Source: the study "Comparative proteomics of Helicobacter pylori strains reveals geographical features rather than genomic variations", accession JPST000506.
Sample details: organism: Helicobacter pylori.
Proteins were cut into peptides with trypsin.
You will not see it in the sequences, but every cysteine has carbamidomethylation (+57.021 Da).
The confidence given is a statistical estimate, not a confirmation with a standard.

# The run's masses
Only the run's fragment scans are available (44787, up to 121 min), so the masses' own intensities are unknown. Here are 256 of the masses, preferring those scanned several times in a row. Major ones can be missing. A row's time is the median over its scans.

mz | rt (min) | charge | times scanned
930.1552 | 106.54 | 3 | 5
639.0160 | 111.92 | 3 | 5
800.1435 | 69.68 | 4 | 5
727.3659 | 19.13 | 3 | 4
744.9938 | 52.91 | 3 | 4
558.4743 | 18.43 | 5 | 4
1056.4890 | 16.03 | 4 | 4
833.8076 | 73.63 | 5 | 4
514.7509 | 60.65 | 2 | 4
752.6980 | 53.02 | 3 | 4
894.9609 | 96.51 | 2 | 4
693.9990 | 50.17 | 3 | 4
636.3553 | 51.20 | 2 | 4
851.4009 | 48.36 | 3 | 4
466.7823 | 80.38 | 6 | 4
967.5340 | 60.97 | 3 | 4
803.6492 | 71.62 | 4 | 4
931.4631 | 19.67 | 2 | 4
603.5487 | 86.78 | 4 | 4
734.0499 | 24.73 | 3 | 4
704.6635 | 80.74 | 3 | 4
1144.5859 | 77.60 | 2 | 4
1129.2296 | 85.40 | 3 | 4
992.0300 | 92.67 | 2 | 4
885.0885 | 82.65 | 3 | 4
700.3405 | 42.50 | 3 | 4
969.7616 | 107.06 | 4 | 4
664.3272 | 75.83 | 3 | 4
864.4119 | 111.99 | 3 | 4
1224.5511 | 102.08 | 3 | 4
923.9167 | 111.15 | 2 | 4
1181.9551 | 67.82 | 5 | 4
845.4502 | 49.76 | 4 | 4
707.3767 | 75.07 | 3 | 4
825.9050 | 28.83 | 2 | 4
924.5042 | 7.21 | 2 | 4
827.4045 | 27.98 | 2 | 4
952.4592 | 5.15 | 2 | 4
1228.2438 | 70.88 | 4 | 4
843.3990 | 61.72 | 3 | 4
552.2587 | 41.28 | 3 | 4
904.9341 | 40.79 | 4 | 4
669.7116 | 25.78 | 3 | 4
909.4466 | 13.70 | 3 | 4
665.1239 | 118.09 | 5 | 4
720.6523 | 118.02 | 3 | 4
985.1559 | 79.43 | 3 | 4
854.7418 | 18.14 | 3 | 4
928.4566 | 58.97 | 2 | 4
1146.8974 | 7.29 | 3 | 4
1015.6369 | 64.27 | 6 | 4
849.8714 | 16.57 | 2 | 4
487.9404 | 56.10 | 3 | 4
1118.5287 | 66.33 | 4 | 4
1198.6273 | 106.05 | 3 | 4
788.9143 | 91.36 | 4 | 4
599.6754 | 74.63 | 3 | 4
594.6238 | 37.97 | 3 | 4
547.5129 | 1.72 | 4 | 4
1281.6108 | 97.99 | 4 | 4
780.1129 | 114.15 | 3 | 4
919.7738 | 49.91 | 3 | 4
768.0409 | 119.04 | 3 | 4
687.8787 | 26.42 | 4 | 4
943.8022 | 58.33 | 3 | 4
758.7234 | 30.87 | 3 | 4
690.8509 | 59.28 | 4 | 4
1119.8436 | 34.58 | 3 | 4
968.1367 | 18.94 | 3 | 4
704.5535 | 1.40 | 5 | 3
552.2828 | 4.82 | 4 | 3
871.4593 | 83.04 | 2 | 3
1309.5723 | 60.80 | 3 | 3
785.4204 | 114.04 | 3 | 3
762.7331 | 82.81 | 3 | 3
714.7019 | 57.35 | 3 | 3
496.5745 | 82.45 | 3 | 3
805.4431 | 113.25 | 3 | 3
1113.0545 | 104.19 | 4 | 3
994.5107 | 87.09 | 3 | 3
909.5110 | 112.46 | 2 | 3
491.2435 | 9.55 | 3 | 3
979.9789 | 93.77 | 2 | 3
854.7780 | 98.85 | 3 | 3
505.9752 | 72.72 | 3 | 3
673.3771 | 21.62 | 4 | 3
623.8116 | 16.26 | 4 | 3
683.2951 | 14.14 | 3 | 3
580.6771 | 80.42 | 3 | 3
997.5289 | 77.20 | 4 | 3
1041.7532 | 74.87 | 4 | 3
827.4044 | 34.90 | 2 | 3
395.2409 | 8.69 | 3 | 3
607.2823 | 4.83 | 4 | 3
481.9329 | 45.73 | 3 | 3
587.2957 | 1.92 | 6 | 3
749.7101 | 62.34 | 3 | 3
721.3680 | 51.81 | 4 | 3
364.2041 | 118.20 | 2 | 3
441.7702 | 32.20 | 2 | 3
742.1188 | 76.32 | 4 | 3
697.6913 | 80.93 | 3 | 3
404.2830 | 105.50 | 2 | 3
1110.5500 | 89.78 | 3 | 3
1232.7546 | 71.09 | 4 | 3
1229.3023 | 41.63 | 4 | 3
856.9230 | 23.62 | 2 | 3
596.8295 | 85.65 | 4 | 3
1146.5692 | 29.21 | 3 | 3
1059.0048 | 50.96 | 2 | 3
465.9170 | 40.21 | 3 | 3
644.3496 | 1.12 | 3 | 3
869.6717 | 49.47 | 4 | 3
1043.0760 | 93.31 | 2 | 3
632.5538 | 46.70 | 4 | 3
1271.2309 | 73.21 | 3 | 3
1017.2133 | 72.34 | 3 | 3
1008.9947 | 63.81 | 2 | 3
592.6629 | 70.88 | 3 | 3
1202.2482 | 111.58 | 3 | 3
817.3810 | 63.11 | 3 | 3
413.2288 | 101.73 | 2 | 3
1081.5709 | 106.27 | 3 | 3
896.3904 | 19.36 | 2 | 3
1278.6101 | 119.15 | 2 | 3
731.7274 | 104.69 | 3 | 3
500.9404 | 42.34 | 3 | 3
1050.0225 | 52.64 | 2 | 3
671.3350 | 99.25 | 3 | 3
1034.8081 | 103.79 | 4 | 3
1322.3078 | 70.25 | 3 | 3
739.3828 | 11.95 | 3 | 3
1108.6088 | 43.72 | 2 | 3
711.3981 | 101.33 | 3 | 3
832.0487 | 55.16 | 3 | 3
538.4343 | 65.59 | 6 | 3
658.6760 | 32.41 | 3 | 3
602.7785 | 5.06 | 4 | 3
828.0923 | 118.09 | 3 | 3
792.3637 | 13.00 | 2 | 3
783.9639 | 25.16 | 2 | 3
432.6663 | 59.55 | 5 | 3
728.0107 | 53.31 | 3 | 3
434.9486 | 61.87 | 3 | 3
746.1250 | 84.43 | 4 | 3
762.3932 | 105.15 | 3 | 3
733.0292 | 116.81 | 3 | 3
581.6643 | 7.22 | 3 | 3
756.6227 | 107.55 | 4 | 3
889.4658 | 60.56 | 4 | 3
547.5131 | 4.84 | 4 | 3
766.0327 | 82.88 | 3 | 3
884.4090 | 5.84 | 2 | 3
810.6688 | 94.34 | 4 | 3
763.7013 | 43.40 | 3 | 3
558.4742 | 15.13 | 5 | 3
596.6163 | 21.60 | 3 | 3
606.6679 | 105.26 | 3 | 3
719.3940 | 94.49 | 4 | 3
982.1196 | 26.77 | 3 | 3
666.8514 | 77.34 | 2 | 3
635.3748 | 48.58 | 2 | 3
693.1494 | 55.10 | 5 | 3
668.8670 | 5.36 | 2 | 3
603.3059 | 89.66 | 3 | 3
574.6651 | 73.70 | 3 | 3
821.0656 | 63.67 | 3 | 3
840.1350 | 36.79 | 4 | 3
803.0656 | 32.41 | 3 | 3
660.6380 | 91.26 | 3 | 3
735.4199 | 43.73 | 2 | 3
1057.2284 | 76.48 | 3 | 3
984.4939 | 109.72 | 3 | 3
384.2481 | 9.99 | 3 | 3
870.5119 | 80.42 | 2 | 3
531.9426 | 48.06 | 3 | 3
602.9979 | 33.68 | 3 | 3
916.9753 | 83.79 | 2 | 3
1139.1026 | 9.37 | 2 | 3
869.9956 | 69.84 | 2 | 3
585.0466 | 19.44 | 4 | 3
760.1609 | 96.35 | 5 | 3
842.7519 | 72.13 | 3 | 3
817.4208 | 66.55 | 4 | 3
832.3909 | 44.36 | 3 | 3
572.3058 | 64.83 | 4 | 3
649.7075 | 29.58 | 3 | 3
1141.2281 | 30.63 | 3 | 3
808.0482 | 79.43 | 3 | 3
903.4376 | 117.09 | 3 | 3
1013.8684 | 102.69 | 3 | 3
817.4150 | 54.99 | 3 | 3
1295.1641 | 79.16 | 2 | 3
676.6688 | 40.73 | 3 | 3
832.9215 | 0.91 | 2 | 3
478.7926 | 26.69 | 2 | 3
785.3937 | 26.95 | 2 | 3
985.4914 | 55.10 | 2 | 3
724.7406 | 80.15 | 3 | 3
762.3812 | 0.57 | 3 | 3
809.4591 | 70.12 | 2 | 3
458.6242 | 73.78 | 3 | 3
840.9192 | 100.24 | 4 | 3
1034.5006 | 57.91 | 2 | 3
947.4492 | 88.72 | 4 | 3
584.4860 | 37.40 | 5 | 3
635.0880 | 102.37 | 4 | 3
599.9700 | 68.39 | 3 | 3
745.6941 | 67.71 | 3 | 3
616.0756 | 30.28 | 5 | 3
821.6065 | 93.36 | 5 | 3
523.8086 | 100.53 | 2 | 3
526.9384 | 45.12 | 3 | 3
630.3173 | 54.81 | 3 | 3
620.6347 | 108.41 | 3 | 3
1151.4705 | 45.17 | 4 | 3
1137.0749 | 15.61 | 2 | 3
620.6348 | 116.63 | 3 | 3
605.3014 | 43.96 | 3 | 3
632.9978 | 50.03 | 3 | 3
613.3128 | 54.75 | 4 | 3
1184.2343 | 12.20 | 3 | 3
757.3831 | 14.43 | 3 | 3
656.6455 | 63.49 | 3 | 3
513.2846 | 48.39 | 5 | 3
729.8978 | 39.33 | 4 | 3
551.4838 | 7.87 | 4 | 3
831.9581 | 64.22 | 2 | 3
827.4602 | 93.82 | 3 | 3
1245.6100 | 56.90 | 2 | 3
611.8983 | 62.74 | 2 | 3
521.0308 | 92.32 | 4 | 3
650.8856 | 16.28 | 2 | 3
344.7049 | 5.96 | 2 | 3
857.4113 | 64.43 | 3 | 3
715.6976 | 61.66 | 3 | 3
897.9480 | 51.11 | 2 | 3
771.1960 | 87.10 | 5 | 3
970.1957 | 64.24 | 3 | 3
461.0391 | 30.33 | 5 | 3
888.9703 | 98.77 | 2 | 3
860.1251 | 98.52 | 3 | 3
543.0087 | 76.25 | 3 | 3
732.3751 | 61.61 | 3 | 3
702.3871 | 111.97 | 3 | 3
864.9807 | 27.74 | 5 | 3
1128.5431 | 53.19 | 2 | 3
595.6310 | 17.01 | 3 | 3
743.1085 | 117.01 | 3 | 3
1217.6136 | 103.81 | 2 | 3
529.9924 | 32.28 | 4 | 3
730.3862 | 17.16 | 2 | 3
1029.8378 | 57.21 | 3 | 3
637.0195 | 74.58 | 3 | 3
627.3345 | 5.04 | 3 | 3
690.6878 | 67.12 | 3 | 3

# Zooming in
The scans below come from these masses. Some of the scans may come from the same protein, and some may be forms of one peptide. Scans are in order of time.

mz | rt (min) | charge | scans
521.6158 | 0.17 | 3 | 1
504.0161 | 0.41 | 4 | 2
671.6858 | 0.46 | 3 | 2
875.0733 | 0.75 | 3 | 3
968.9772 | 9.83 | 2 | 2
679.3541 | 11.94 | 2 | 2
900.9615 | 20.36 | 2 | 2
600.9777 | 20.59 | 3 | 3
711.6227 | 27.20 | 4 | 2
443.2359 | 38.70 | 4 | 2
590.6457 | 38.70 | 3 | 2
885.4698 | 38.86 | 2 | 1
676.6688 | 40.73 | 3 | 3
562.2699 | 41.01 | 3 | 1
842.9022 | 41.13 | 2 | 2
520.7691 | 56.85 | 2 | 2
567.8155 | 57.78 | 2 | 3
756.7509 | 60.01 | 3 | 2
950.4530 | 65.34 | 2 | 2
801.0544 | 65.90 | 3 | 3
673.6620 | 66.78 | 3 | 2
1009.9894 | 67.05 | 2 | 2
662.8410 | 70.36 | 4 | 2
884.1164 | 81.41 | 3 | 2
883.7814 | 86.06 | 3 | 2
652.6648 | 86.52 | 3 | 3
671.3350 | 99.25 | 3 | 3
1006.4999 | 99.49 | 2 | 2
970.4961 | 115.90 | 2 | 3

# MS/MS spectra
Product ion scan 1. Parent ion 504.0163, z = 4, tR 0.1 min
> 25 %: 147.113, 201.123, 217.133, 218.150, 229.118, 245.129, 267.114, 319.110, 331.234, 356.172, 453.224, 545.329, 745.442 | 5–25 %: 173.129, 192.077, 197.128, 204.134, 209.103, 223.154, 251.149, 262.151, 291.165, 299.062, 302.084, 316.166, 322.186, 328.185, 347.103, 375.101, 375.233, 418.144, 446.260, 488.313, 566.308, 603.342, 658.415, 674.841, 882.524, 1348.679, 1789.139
Suggested sequence: VPFAHLYDTSHSLVDLAK
Conf.: almost certain, 99%
From: Glycosyltransferase family 9 protein (F7218_03730, A0A7K1NZY5)
Peak labels:
147.113: y1
197.128: b2
201.123: y2-NH3
209.103: int(AH)
217.133: int(PF-CO)
218.150: y2
223.154: int(HL-CO)
229.118: int(DL)
245.129: int(PF)
251.149: int(HL)
316.166: int(PFA)
322.186: int(AHL)
328.185: int(LVD)
331.234: y3
356.172: int(FAH)
446.260: y4
453.224: int(PFAH)
545.329: y5
566.308: int(PFAHL)
658.415: y6
674.841: y12++
745.442: y7
1348.679: y12

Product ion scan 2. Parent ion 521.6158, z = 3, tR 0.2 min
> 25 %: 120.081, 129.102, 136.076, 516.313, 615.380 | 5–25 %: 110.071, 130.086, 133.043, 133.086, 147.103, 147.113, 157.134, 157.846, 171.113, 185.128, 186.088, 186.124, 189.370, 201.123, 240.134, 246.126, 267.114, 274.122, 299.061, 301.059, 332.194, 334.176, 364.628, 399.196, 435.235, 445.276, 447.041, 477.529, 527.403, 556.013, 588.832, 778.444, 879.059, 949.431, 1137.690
Suggested sequence: GQNVICIYVAIGQK
Conf.: almost certain, 99%
From: ATP synthase subunit alpha (atpA, P55987)
Peak labels:
129.102: y1-H2O
130.086: y1-NH3
133.043: Imm-C(cam)
136.076: Imm-Y
147.113: y1
157.134: int(AI-CO)
171.113: int(VA)
185.128: int(AI)
186.088: b2
246.126: int(IC-CO)
274.122: int(IC)
332.194: y3
334.176: int(YVA)
399.196: b4
445.276: y4
516.313: y5
615.380: y6
778.444: y7

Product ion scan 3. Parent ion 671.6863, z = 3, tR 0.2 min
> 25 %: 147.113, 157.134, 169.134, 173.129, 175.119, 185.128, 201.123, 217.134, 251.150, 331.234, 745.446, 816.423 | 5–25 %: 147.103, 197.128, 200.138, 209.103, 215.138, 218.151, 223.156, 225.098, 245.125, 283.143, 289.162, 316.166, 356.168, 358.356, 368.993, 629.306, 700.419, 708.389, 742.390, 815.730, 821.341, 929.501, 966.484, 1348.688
The same neutral mass as scan 1, at another charge and at about the same time. Recurring here: scan 1's b2, y1, y2, y3 and y7.
Suggested sequence: VPFAHLYDTSHSLVDLAK
Conf.: highly likely, 90%
From: Glycosyltransferase family 9 protein (F7218_03730, A0A7K1NZY5)
Peak labels:
147.113: y1
169.134: a2
197.128: b2
200.138: y2-H2O
201.123: y2-NH3
218.151: y2
316.166: int(PFA)
331.234: y3
745.446: y7

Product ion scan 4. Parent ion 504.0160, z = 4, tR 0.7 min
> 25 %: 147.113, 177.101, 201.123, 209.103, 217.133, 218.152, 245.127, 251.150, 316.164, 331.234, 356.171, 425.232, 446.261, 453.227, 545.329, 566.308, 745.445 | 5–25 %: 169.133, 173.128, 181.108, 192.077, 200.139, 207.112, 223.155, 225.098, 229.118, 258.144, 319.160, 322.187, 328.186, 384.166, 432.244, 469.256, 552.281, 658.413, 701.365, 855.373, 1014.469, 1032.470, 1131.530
Same precursor as scan 1. Shared peaks include that scan's y1, y2, y3, y4, y5, y6 and y7.
Suggested sequence: VPFAHLYDTSHSLVDLAK
Conf.: highly likely, 90%
From: Glycosyltransferase family 9 protein (F7218_03730, A0A7K1NZY5)
Peak labels:
147.113: y1
169.133: a2
181.108: int(AH-CO)
200.139: y2-H2O
201.123: y2-NH3
209.103: int(AH)
217.133: int(PF-CO)
218.152: y2
223.155: int(HL-CO)
225.098: int(SH)
229.118: int(DL)
245.127: int(PF)
251.150: int(HL)
316.164: int(PFA)
322.187: int(AHL)
328.186: int(LVD)
331.234: y3
356.171: int(FAH)
446.261: y4
453.227: int(PFAH)
469.256: int(FAHL)
545.329: y5
566.308: int(PFAHL)
658.413: y6
745.445: y7

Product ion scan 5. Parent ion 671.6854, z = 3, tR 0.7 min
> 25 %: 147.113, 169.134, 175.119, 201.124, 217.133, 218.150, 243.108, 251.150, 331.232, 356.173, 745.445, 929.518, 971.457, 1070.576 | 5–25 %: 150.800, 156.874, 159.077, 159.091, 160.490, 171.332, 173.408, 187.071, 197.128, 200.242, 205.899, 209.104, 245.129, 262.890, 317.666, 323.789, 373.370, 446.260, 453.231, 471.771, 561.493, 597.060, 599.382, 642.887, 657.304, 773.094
Same neutral mass as scan 4, in a different charge state and at about the same time. Shared peaks include scan 4's y1, y2, y3, y4 and y7.
Suggested sequence: VPFAHLYDTSHSLVDLAK
Conf.: highly likely, 90%
From: Glycosyltransferase family 9 protein (F7218_03730, A0A7K1NZY5)
Peak labels:
147.113: y1
169.134: a2
197.128: b2
201.124: y2-NH3
218.150: y2
331.232: y3
356.173: int(FAH)
446.260: y4
745.445: y7
1070.576: y10

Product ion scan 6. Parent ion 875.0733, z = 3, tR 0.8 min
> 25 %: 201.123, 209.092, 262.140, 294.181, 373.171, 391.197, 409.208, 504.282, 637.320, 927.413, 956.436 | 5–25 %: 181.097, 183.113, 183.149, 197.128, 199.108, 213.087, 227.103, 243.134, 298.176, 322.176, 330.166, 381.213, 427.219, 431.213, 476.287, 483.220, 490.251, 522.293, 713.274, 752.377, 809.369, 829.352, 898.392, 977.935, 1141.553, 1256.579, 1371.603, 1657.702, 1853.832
Suggested sequence: EPISLETPVGNDDDGKFGDFVEDK
Conf.: almost certain, 99%
From: RNA polymerase sigma factor RpoD (rpoD, P55993)
Peak labels:
183.113: int(IS-H2O)
197.128: int(PV)
199.108: a2
201.123: int(IS)
209.092: b2-H2O
227.103: b2
243.134: int(LE)
262.140: y2
298.176: int(PIS)
322.176: b3-H2O
330.166: int(SLE)
373.171: y3-H2O
409.208: b4-H2O
427.219: b4
431.213: int(SLET)
483.220: int(PVGND)
490.251: y4
522.293: b5-H2O
637.320: y5
752.377: b7-H2O
809.369: y7
829.352: y15++
927.413: y17++
956.436: y8
977.935: y18++
1141.553: y10
1256.579: y11
1371.603: y12
1657.702: y15
1853.832: y17

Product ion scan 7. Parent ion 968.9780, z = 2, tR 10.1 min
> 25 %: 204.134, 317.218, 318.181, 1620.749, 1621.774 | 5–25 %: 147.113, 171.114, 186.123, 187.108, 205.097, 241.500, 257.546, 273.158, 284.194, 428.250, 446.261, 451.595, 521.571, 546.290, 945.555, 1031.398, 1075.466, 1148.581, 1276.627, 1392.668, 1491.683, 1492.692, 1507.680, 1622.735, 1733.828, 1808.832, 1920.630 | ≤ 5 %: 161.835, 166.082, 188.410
Suggested sequence: FGLLDDESDRTLEEIGK
Conf.: almost certain, 99%
From: RNA polymerase sigma factor RpoD (rpoD, P55993)
Peak labels:
147.113: y1
171.114: int(GL)
186.123: y2-H2O
187.108: y2-NH3
204.134: y2
205.097: b2
284.194: int(GLL)
317.218: y3
318.181: b3
428.250: y4-H2O
446.261: y4
546.290: b5
1276.627: y11
1491.683: b13
1492.692: b13 13C
1620.749: b14
1733.828: b15

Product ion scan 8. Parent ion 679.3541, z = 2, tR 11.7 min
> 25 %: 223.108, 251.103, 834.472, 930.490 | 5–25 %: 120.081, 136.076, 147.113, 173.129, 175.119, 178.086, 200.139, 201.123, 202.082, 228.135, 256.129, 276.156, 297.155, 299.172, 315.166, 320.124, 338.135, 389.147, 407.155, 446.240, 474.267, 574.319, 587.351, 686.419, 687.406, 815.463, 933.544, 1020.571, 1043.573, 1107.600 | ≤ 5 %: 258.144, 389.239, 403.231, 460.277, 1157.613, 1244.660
Suggested sequence: SYSSVFINALEK
Conf.: almost certain, 99%
From: 3'-5' exonuclease (HGK51_03360, A0ABD7CCB3)
Peak labels:
120.081: Imm-F
136.076: Imm-Y
147.113: y1
200.139: int(IN-CO)
223.108: a2
228.135: int(IN)
251.103: b2
258.144: y2-H2O
276.156: y2
299.172: int(INA)
320.124: b3-H2O
338.135: b3
389.239: y3
407.155: b4-H2O
446.240: int(FINA)
460.277: y4
574.319: y5
687.406: y6
834.472: y7
933.544: y8
1020.571: y9
1107.600: y10
Apparently also in the isolation window: LSNLDEVLALDR, charge 2, m/z 679.37; its peaks: y1 175.119, b2 201.123, b3 315.166, y3 403.231, y4 474.267, y5 587.351, y6 686.419, y7 815.463, y8 930.490, y9 1043.573, y10 1157.613

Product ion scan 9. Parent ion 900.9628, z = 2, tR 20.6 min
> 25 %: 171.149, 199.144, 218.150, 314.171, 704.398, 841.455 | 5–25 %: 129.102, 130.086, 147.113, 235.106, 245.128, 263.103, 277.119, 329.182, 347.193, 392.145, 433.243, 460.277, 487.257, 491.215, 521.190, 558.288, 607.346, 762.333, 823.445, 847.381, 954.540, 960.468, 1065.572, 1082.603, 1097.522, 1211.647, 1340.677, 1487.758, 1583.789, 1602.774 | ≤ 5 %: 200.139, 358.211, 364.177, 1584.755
Suggested sequence: VVDFEEQLHPFLEAK
Conf.: almost certain, 99%
From: ATP synthase subunit alpha (atpA, P55987)
Peak labels:
129.102: y1-H2O
130.086: y1-NH3
147.113: y1
171.149: a2
199.144: b2
200.139: y2-H2O
218.150: y2
235.106: int(DF-CO)
245.128: int(PF)
263.103: int(DF)
277.119: int(FE)
314.171: b3
329.182: y3-H2O
347.193: y3
358.211: int(PFL)
392.145: int(DFE)
460.277: y4
487.257: int(PFLE)
491.215: int(VDFE)
521.190: int(DFEE)
558.288: int(PFLEA)
607.346: y5
704.398: y6
823.445: y7-H2O
841.455: y7
847.381: b7
954.540: y8
960.468: b8
1065.572: y9-NH3
1082.603: y9
1097.522: b9
1211.647: y10
1340.677: y11
1487.758: y12
1583.789: b13
1602.774: y13

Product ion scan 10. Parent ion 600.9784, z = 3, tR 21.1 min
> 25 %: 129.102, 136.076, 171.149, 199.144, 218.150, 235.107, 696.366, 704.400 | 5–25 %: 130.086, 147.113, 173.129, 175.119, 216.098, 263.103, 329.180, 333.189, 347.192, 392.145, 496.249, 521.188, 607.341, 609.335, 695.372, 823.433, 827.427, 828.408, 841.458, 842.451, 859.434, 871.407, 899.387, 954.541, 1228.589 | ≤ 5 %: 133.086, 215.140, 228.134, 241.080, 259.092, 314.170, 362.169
The same neutral mass as scan 9, in a different charge state and at about the same time. The peaks in common include that scan's b3, y1, y2, y3, y5, y6, y7 and y8.
Suggested sequence: VVDFEEQLHPFLEAK
Conf.: almost certain, 99%
From: ATP synthase subunit alpha (atpA, P55987)
Peak labels:
129.102: y1-H2O
130.086: y1-NH3
147.113: y1
171.149: a2
199.144: b2
218.150: y2
235.107: int(DF-CO)
241.080: int(EE-H2O)
259.092: int(EE)
263.103: int(DF)
314.170: b3
329.180: y3-H2O
347.192: y3
362.169: int(VDF)
392.145: int(DFE)
521.188: int(DFEE)
607.341: y5
704.400: y6
841.458: y7
954.541: y8
Apparently also in the isolation window: LSQSPSLNLYSLYASR, charge 3, m/z 600.32; its peaks: y1 175.119, y3 333.189, y4 496.249, y5 609.335, y6 696.366, b8 827.427, y7 859.434

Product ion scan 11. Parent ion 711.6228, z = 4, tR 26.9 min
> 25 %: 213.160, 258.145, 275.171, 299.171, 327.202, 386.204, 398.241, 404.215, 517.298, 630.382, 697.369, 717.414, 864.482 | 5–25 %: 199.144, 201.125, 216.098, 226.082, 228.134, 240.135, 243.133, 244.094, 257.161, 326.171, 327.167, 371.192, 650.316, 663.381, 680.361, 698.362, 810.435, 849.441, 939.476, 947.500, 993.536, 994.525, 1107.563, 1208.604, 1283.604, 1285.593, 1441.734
Suggested sequence: VLNALGEPIDGKGEIETNEFSLIEQK
Conf.: almost certain, 99%
From: ATP synthase subunit alpha (atpA, P55987)
Peak labels:
201.125: int(SL)
213.160: b2
216.098: int(TN)
226.082: int(NE-H2O)
228.134: int(LN)
243.133: int(EI)
244.094: int(NE)
257.161: y2-H2O
258.145: y2-NH3
275.171: y2
299.171: int(LNA)
326.171: int(PID)
327.202: b3
371.192: int(IEQ)
386.204: y3-H2O
398.241: b4
404.215: y3
517.298: y4
630.382: y5
680.361: b7-NH3
697.369: b14++
717.414: y6
864.482: y7
1107.563: y9

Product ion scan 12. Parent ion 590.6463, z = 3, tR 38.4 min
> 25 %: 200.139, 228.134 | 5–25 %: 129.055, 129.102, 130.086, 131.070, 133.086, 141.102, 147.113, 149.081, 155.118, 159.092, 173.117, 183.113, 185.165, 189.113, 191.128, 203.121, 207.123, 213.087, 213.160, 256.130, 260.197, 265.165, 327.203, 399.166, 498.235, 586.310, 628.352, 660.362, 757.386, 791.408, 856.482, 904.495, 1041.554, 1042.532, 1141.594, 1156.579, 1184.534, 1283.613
Suggested sequence: NIVSSIDHIMREDLK
Conf.: almost certain, 99%
From: RNA polymerase sigma factor RpoD (rpoD, P55993)
Peak labels:
129.102: y1-H2O
130.086: y1-NH3
147.113: y1
185.165: int(IV-CO)
200.139: a2
213.160: int(IV)
228.134: b2
260.197: y2
327.203: b3
660.362: y5
791.408: y6
904.495: y7
1041.554: y8
1156.579: y9

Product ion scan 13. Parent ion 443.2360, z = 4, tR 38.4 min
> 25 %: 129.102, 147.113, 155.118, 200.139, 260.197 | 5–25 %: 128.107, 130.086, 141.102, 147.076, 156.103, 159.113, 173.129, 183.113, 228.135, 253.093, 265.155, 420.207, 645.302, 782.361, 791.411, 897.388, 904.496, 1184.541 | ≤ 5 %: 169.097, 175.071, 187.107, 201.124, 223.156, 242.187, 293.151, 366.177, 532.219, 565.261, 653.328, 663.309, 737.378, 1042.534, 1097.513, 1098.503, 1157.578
The same neutral mass as scan 12, at another charge and at about the same time. Shared peaks include that scan's b2, y1, y2, y6 and y7.
Suggested sequence: NIVSSIDHIMREDLK
Conf.: highly likely, 90%
From: RNA polymerase sigma factor RpoD (rpoD, P55993)
Peak labels:
129.102: y1-H2O
130.086: y1-NH3
147.076: int(SS-CO)
147.113: y1
159.113: int(VS-CO)
169.097: int(VS-H2O)
173.129: int(SI-CO)
175.071: int(SS)
183.113: int(SI-H2O)
187.107: int(VS)
200.139: a2
201.124: int(SI)
228.135: b2
242.187: y2-H2O
253.093: int(DH)
260.197: y2
366.177: int(IDH)
532.219: int(MRED)
791.411: y6
904.496: y7

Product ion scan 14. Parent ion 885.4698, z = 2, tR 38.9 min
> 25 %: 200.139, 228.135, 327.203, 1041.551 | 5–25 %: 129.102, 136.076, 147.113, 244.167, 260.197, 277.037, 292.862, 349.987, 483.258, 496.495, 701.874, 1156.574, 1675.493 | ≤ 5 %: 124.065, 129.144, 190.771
Same neutral mass as scan 12, in a different charge state and at about the same time. Shared peaks include that scan's b2, b3, y1, y2, y8 and y9.
Suggested sequence: NIVSSIDHIMREDLK
Conf.: highly likely, 90%
From: RNA polymerase sigma factor RpoD (rpoD, P55993)
Peak labels:
129.102: y1-H2O
147.113: y1
200.139: a2
228.135: b2
260.197: y2
327.203: b3
483.258: b5-H2O
1041.551: y8
1156.574: y9

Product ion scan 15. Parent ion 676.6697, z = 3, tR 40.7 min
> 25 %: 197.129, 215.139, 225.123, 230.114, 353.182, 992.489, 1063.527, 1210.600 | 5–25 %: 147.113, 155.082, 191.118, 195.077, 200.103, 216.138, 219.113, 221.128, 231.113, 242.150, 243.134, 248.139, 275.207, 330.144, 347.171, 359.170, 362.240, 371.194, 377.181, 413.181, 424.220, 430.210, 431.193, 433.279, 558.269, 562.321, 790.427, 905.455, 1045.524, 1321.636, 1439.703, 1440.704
Suggested sequence: ELQAFTQFASDLDEASKK
Conf.: almost certain, 99%
From: ATP synthase subunit alpha (atpA, P55987)
Peak labels:
147.113: y1
191.118: int(AF-CO)
200.103: int(QA)
215.139: a2
219.113: int(AF)
225.123: b2-H2O
230.114: int(TQ)
242.150: int(LQ)
243.134: b2
275.207: y2
347.171: int(QAF)
353.182: b3-H2O
359.170: int(FTQ-H2O)
362.240: y3
371.194: b3
377.181: int(FTQ)
424.220: b4-H2O
433.279: y4
562.321: y5
790.427: y7
905.455: y8
992.489: y9
1045.524: y10-H2O
1063.527: y10
1210.600: y11
1321.636: y12-NH3
1439.703: y13
1440.704: y13 13C

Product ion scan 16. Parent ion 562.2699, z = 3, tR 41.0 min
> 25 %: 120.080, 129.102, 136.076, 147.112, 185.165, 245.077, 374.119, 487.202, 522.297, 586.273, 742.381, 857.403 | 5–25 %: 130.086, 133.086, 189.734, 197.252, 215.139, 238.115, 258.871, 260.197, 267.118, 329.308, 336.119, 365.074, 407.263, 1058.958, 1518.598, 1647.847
Suggested sequence: VLDEELEDGYDFLK
Conf.: almost certain, 99%
From: RNA polymerase sigma factor RpoD (rpoD, P55993)
Peak labels:
120.080: Imm-F
129.102: y1-H2O
130.086: y1-NH3
136.076: Imm-Y
147.112: y1
185.165: a2
245.077: int(DE)
260.197: y2
336.119: int(DGY)
374.119: int(DEE)
407.263: y3
487.202: int(LDEE)
522.297: y4
586.273: b5
742.381: y6
857.403: y7

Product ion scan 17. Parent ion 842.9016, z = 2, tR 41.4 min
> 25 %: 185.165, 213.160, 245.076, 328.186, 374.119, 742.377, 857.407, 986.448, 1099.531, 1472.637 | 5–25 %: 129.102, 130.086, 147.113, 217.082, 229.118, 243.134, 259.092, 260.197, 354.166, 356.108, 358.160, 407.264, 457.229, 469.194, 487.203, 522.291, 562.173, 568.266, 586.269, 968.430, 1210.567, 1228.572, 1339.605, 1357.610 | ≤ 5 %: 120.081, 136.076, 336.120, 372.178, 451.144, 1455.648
The same neutral mass as scan 16, at another charge and at about the same time. The peaks in common include scan 16's b5, y1, y2, y3, y4, y6 and y7.
Suggested sequence: VLDEELEDGYDFLK
Conf.: almost certain, 99%
From: RNA polymerase sigma factor RpoD (rpoD, P55993)
Peak labels:
120.081: Imm-F
129.102: y1-H2O
130.086: y1-NH3
136.076: Imm-Y
147.113: y1
185.165: a2
213.160: b2
217.082: int(DE-CO)
229.118: int(LD)
243.134: int(EL)
245.076: int(DE)
259.092: int(EE)
260.197: y2
328.186: b3
336.120: int(DGY)
354.166: int(EEL-H2O)
356.108: int(DEE-H2O)
358.160: int(LDE)
372.178: int(EEL)
374.119: int(DEE)
407.264: y3
451.144: int(DGYD)
457.229: b4
487.203: int(LDEE)
522.291: y4
568.266: b5-H2O
586.269: b5
742.377: y6
857.407: y7
968.430: y8-H2O
986.448: y8
1099.531: y9
1210.567: y10-H2O
1228.572: y10
1339.605: y11-H2O
1357.610: y11
1472.637: y12

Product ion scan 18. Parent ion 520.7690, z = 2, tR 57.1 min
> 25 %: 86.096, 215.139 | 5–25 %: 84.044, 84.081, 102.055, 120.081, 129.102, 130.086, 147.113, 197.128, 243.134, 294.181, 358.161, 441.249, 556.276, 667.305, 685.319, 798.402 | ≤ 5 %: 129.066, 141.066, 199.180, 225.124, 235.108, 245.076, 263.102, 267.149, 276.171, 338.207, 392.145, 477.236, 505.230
Suggested sequence: ELLEDFFK
Conf.: almost certain, 99%
From: 3'-5' exonuclease (HGK51_03360, A0ABD7CCB3)
Peak labels:
84.044: Imm-E-H2O
84.081: Imm-K-NH3
86.096: Imm-L/I
102.055: a1
120.081: Imm-F
129.102: y1-H2O
130.086: y1-NH3
147.113: y1
215.139: a2
225.124: b2-H2O
235.108: int(DF-CO)
243.134: b2
245.076: int(ED)
263.102: int(DF)
276.171: y2-H2O
294.181: y2
338.207: b3-H2O
358.161: int(LED)
392.145: int(EDF)
441.249: y3
505.230: int(LEDF)
556.276: y4
667.305: y5-H2O
685.319: y5
798.402: y6

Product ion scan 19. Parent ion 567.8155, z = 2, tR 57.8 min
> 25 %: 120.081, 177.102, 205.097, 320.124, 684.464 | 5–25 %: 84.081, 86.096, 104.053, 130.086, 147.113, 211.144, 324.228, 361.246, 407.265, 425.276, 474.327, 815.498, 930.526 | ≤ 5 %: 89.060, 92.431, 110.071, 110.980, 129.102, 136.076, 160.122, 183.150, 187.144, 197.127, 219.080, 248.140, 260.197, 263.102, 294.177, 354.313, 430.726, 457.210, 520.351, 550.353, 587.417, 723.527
Suggested sequence: GFDMPLLTLK
Conf.: almost certain, 99%
From: 3'-5' exonuclease (HGK51_03360, A0ABD7CCB3)
Peak labels:
84.081: Imm-K-NH3
86.096: Imm-L/I
104.053: Imm-M
120.081: Imm-F
129.102: y1-H2O
130.086: y1-NH3
147.113: y1
177.102: a2
183.150: int(PL-CO)
205.097: b2
211.144: int(PL)
260.197: y2
263.102: int(FD)
320.124: b3
324.228: int(PLL)
361.246: y3
425.276: int(PLLT)
457.210: int(DMPL)
474.327: y4
587.417: y5
684.464: y6
815.498: y7
930.526: y8

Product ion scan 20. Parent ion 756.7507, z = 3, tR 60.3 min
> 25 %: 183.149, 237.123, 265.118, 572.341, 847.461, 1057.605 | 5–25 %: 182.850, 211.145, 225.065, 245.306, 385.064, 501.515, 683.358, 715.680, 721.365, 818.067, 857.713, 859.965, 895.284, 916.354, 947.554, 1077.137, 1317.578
Suggested sequence: TYILENHLNIPIFQPQSLK
Conf.: about even, 60%
From: Methionyl-tRNA formyltransferase (fmt, A0A1Q9JC29), if the peptide is right
Peak labels:
183.149: int(IP-CO)
211.145: int(IP)
237.123: a2
265.118: b2
572.341: y5
847.461: y7
1057.605: y9

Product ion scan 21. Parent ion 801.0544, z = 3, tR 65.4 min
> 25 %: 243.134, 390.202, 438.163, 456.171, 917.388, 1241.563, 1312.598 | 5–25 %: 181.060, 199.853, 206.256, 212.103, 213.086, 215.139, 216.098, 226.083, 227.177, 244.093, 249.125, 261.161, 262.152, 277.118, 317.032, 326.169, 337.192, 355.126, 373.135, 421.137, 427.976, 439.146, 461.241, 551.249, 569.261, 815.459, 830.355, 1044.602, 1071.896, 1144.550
Suggested sequence: ENETILEFIAPNLSCHTQER
Conf.: highly likely, 90%
From: Glycosyltransferase family 9 protein (F7218_03730, A0A7K1NZY5)
Peak labels:
212.103: int(PN)
215.139: int(TI)
216.098: a2
226.083: b2-H2O
227.177: int(IL)
243.134: int(LE)
244.093: b2
249.125: int(EF-CO)
261.161: int(FI)
277.118: int(EF)
355.126: b3-H2O
373.135: b3
390.202: int(LEF)
456.171: b4-H2O
461.241: int(EFIA)
569.261: b5-H2O
830.355: y6
917.388: y7
1241.563: y10
1312.598: y11

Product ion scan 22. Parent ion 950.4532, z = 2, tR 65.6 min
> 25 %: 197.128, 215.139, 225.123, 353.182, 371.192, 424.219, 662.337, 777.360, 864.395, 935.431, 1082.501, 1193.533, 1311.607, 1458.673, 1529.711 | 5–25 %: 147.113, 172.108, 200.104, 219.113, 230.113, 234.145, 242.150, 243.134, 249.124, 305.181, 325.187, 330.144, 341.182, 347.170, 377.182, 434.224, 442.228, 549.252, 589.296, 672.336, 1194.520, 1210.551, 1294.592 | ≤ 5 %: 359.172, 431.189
Relative to scan 15, the neutral mass is about 128.10 Da lighter. The peaks in common include scan 15's b2, b3 and y1. Shifted by that mass: that scan's y3 to 234.145 (y2 here), y4 to 305.181 (y3 here), y5 to 434.224 (y4 here), y7 to 662.337 (y6 here), y8 to 777.360 (y7 here).
Suggested sequence: ELQAFTQFASDLDEASK
Conf.: almost certain, 99%
From: ATP synthase subunit alpha (atpA, P55987)
Peak labels:
147.113: y1
172.108: int(QA-CO)
200.104: int(QA)
215.139: a2
219.113: int(AF)
225.123: b2-H2O
230.113: int(TQ)
234.145: y2
242.150: int(LQ)
243.134: b2
249.124: int(FT)
305.181: y3
347.170: int(QAF)
353.182: b3-H2O
359.172: int(FTQ-H2O)
371.192: b3
377.182: int(FTQ)
424.219: b4-H2O
434.224: y4
442.228: b4
549.252: y5
589.296: b5
662.337: y6
672.336: b6-H2O
777.360: y7
864.395: y8
935.431: y9
1082.501: y10
1193.533: y11-NH3
1210.551: y11
1311.607: y12
1458.673: y13
1529.711: y14

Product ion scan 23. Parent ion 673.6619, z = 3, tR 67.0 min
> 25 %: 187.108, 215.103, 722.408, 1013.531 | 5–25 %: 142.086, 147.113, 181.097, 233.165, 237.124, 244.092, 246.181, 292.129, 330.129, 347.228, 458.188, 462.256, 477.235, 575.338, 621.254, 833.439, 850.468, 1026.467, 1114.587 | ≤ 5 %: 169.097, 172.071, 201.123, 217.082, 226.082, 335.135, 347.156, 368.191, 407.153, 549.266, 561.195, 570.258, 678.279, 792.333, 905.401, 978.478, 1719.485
Suggested sequence: DVDQYGNLTYQFIDTVK
Conf.: almost certain, 99%
From: cytochrome-c oxidase (ccoN, A0AAC8MZB3)
Peak labels:
147.113: y1
172.071: int(GN)
187.108: a2
201.123: int(TV)
215.103: b2
217.082: int(DT)
244.092: int(DQ)
246.181: y2
292.129: int(QY)
330.129: b3
335.135: int(YGN)
347.228: y3
407.153: int(DQY)
458.188: b4
462.256: y4
477.235: int(FIDT)
575.338: y5
621.254: b5
678.279: b6
722.408: y6
833.439: y7-NH3
850.468: y7
905.401: b8
1013.531: y8
1114.587: y9

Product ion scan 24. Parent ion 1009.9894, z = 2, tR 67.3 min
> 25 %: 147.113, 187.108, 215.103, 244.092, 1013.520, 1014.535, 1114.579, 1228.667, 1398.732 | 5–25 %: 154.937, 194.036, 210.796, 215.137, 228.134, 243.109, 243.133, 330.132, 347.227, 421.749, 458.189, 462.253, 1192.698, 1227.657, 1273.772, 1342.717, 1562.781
The same neutral mass as scan 23, at another charge and at about the same time. The peaks in common include scan 23's b2, b3, b4, y1, y3, y4, y8 and y9.
Suggested sequence: DVDQYGNLTYQFIDTVK
Conf.: almost certain, 99%
From: cytochrome-c oxidase (ccoN, A0AAC8MZB3)
Peak labels:
147.113: y1
187.108: a2
215.103: b2
215.137: int(LT)
228.134: int(NL)
244.092: int(DQ)
330.132: b3
347.227: y3
458.189: b4
462.253: y4
1013.520: y8
1114.579: y9
1227.657: y10
1228.667: y10 13C
1398.732: y12

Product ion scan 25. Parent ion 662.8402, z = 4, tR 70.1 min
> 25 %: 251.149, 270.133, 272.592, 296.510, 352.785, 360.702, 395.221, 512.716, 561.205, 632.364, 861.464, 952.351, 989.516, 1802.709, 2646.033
Suggested sequence: HIQENGKEPDLEVVAEEVGLSLDK
Conf.: about even, 60%
From: RNA polymerase sigma factor RpoD (rpoD, P55993), if the peptide is right
Peak labels:
251.149: b2
632.364: y6
989.516: y9

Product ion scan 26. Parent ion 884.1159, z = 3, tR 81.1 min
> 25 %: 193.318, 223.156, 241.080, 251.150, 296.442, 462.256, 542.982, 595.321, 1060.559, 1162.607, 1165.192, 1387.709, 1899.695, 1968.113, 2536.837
Suggested sequence: HIQEN[Deamidated]GKEPDLEVVAEEVGLSLDK picked at isotope +1
Conf.: about even, 55%
From: RNA polymerase sigma factor RpoD (rpoD, P55993), if the peptide is right
Peak labels:
223.156: a2
251.150: b2
462.256: y4
1060.559: y10
1387.709: y13

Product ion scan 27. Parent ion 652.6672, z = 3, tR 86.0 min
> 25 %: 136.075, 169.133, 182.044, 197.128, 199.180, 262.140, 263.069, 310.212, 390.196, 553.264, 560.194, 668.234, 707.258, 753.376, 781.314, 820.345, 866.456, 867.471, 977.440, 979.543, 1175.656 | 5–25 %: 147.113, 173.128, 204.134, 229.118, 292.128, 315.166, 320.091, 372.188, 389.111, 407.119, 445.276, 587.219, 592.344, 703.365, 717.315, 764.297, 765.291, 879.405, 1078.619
Suggested sequence: DM[Oxidation]GSFNIPVIITVYQDK
Conf.: almost certain, 99%
From: Large ribosomal subunit protein uL11 (rplK, P66052)
Peak labels:
136.075: Imm-Y
147.113: y1
169.133: int(PV-CO)
197.128: int(PV)
262.140: y2
263.069: b2
292.128: int(YQ)
310.212: int(IPV)
320.091: b3
372.188: y3-H2O
389.111: b4-H2O
390.196: y3
407.119: b4
553.264: y4
668.234: b6
717.315: b7-CH4SO
753.376: y6
764.297: b7-NH3
781.314: b7
866.456: y7
977.440: b9
979.543: y8
1078.619: y9
1175.656: y10

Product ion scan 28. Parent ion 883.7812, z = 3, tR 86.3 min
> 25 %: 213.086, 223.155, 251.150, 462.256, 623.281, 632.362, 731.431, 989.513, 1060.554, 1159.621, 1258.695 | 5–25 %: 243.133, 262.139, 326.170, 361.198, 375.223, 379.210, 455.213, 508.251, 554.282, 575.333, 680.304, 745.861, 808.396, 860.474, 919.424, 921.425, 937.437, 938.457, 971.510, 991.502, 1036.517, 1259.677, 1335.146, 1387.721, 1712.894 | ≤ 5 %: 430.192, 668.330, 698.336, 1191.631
Suggested sequence: HIQEN[Deamidated]GKEPDLEVVAEEVGLSLDK
Conf.: almost certain, 98%
From: RNA polymerase sigma factor RpoD (rpoD, P55993)
Peak labels:
213.086: int(PD)
223.155: a2
243.133: int(LE)
251.150: b2
262.139: y2
326.170: int(PDL)
361.198: b3-H2O
375.223: y3
379.210: b3
430.192: int(EN[Deamidated]GK)
455.213: int(EPDL)
462.256: y4
508.251: b4
554.282: int(PDLEV)
575.333: y5
623.281: b5
632.362: y6
680.304: b6
731.431: y7
745.861: b13++
808.396: b7
860.474: y8
919.424: b8-H2O
937.437: b8
971.510: y9-H2O
989.513: y9
1060.554: y10
1159.621: y11
1258.695: y12
1387.721: y13
1712.894: y16

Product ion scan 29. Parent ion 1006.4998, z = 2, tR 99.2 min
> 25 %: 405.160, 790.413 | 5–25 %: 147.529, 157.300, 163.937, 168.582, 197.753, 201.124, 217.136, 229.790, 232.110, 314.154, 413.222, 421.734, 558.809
Suggested sequence: MLCVFDIETIPSVSLCK
Conf.: about even, 60%
From: 3'-5' exonuclease (HGK51_03360, A0ABD7CCB3), if the peptide is right
Peak labels:
201.124: int(SL)
217.136: a2
405.160: b3
790.413: y7

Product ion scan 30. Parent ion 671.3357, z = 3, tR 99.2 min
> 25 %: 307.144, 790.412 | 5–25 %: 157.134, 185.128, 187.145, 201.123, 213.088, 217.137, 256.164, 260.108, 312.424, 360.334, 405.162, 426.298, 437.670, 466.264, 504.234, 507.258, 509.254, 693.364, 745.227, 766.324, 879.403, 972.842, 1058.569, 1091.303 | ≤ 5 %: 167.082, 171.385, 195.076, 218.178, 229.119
Suggested sequence: MLCVFDIETIPSVSLCK
Conf.: almost certain, 99%
From: 3'-5' exonuclease (HGK51_03360, A0ABD7CCB3)
Peak labels:
201.123: int(SL)
217.137: a2
229.119: int(DI)
260.108: int(CV)
307.144: y2
405.162: b3
504.234: b4
507.258: y4
693.364: y6
766.324: b6
790.412: y7
879.403: b7

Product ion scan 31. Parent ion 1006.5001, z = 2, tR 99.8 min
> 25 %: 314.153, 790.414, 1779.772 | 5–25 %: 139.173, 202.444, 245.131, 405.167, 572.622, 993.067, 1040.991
Suggested sequence: MLCVFDIETIPSVSLCK
Conf.: about even, 60%
From: 3'-5' exonuclease (HGK51_03360, A0ABD7CCB3), if the peptide is right
Peak labels:
245.131: b2
405.167: b3
790.414: y7

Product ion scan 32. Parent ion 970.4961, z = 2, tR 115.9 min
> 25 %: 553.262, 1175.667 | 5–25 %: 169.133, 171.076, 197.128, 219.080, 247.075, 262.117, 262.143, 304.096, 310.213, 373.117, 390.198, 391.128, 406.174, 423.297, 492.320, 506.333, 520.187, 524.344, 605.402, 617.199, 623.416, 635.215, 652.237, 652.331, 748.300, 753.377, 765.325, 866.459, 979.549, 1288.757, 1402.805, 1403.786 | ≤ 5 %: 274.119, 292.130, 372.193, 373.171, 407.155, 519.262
Against scan 27, this peptide measures about 16.00 Da lighter. Shared peaks include that scan's y2, y3, y4, y6, y7, y8 and y10. Moved by the same mass: scan 27's b2 to 247.075, b3 to 304.096, b6 to 652.237, b7 to 765.325.
Suggested sequence: DMGSFNIPVIITVYQDK
Conf.: almost certain, 99%
From: Large ribosomal subunit protein uL11 (rplK, P66052)
Peak labels:
169.133: int(PV-CO)
197.128: int(PV)
219.080: a2
247.075: b2
262.117: int(FN)
262.143: y2
292.130: int(YQ)
304.096: b3
310.213: int(IPV)
373.117: b4-H2O
373.171: y3-NH3
390.198: y3
391.128: b4
406.174: int(GSFN)
407.155: int(YQD)
423.297: int(IPVI)
520.187: b5-H2O
524.344: int(PVIIT)
553.262: y4
623.416: int(PVIITV)
635.215: b6-NH3
652.237: b6
652.331: y5
748.300: b7-NH3
753.377: y6
765.325: b7
866.459: y7
979.549: y8
1175.667: y10
1288.757: y11
1402.805: y12

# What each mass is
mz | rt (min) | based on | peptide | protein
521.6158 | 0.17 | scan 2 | GQNVICIYVAIGQK | atpA
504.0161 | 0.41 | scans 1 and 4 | VPFAHLYDTSHSLVDLAK | Glycosyltransferase family 9 protein (A0A7K1NZY5)
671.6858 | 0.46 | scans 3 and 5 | VPFAHLYDTSHSLVDLAK | Glycosyltransferase family 9 protein (A0A7K1NZY5)
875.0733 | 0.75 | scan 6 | EPISLETPVGNDDDGKFGDFVEDK | rpoD
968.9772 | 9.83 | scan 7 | FGLLDDESDRTLEEIGK | rpoD
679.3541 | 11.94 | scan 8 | SYSSVFINALEK | 3'-5' exonuclease (A0ABD7CCB3)
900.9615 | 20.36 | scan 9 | VVDFEEQLHPFLEAK | atpA
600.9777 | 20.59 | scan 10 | VVDFEEQLHPFLEAK | atpA
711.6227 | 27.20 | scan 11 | VLNALGEPIDGKGEIETNEFSLIEQK | atpA
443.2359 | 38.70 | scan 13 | NIVSSIDHIMREDLK | rpoD
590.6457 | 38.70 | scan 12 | NIVSSIDHIMREDLK | rpoD
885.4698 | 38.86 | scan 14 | NIVSSIDHIMREDLK | rpoD
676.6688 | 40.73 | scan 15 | ELQAFTQFASDLDEASKK | atpA
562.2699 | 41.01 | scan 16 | VLDEELEDGYDFLK | rpoD
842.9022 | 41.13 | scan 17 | VLDEELEDGYDFLK | rpoD
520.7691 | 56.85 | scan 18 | ELLEDFFK | 3'-5' exonuclease (A0ABD7CCB3)
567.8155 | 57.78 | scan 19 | GFDMPLLTLK | 3'-5' exonuclease (A0ABD7CCB3)
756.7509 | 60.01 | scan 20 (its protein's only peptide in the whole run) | TYILENHLNIPIFQPQSLK (uncertain) | fmt, if the peptide is right (rests on one peptide)
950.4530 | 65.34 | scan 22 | ELQAFTQFASDLDEASK | atpA
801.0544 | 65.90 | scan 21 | ENETILEFIAPNLSCHTQER | Glycosyltransferase family 9 protein (A0A7K1NZY5)
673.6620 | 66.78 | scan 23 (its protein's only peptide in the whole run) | DVDQYGNLTYQFIDTVK | ccoN (rests on one peptide)
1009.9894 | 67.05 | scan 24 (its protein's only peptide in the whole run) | DVDQYGNLTYQFIDTVK | ccoN (rests on one peptide)
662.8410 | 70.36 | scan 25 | HIQENGKEPDLEVVAEEVGLSLDK (uncertain) | rpoD, if the peptide is right
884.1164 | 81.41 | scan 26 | HIQEN[Deamidated]GKEPDLEVVAEEVGLSLDK picked at isotope +1 (uncertain) | rpoD, if the peptide is right
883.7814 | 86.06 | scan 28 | HIQEN[Deamidated]GKEPDLEVVAEEVGLSLDK | rpoD
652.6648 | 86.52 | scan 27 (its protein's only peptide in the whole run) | DM[Oxidation]GSFNIPVIITVYQDK | rplK (rests on one peptide)
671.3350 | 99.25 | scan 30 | MLCVFDIETIPSVSLCK | 3'-5' exonuclease (A0ABD7CCB3)
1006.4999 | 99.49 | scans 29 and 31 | MLCVFDIETIPSVSLCK (uncertain) | 3'-5' exonuclease (A0ABD7CCB3), if the peptide is right
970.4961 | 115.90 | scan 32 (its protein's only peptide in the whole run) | DMGSFNIPVIITVYQDK | rplK (rests on one peptide)

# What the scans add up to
- Scans 1, 3, 4, 5 and 21: 2 peptides of Glycosyltransferase family 9 protein (F7218_03730, A0A7K1NZY5). These scans cover residues 248-265 and 333-352 of its 352 residues.
- Scans 2, 9, 10, 11, 15 and 22: 5 peptides of ATP synthase subunit alpha (atpA, P55987). These scans cover residues 108-133, 189-202, 392-409 and 454-468 of its 503 residues.
- Scans 6, 7, 12, 13, 14, 16, 17 and 28: 5 peptides of RNA polymerase sigma factor RpoD (rpoD, P55993). These scans cover residues 133-146, 527-550, 560-598 and 620-636 of its 671 residues. Scans 25 and 26 may belong here too.
- Scans 8, 18, 19 and 30: 4 peptides of 3'-5' exonuclease (HGK51_03360, A0ABD7CCB3). These scans cover residues 1-17, 89-96, 112-121 and 253-264 of its 270 residues. Scans 29 and 31 may belong here too.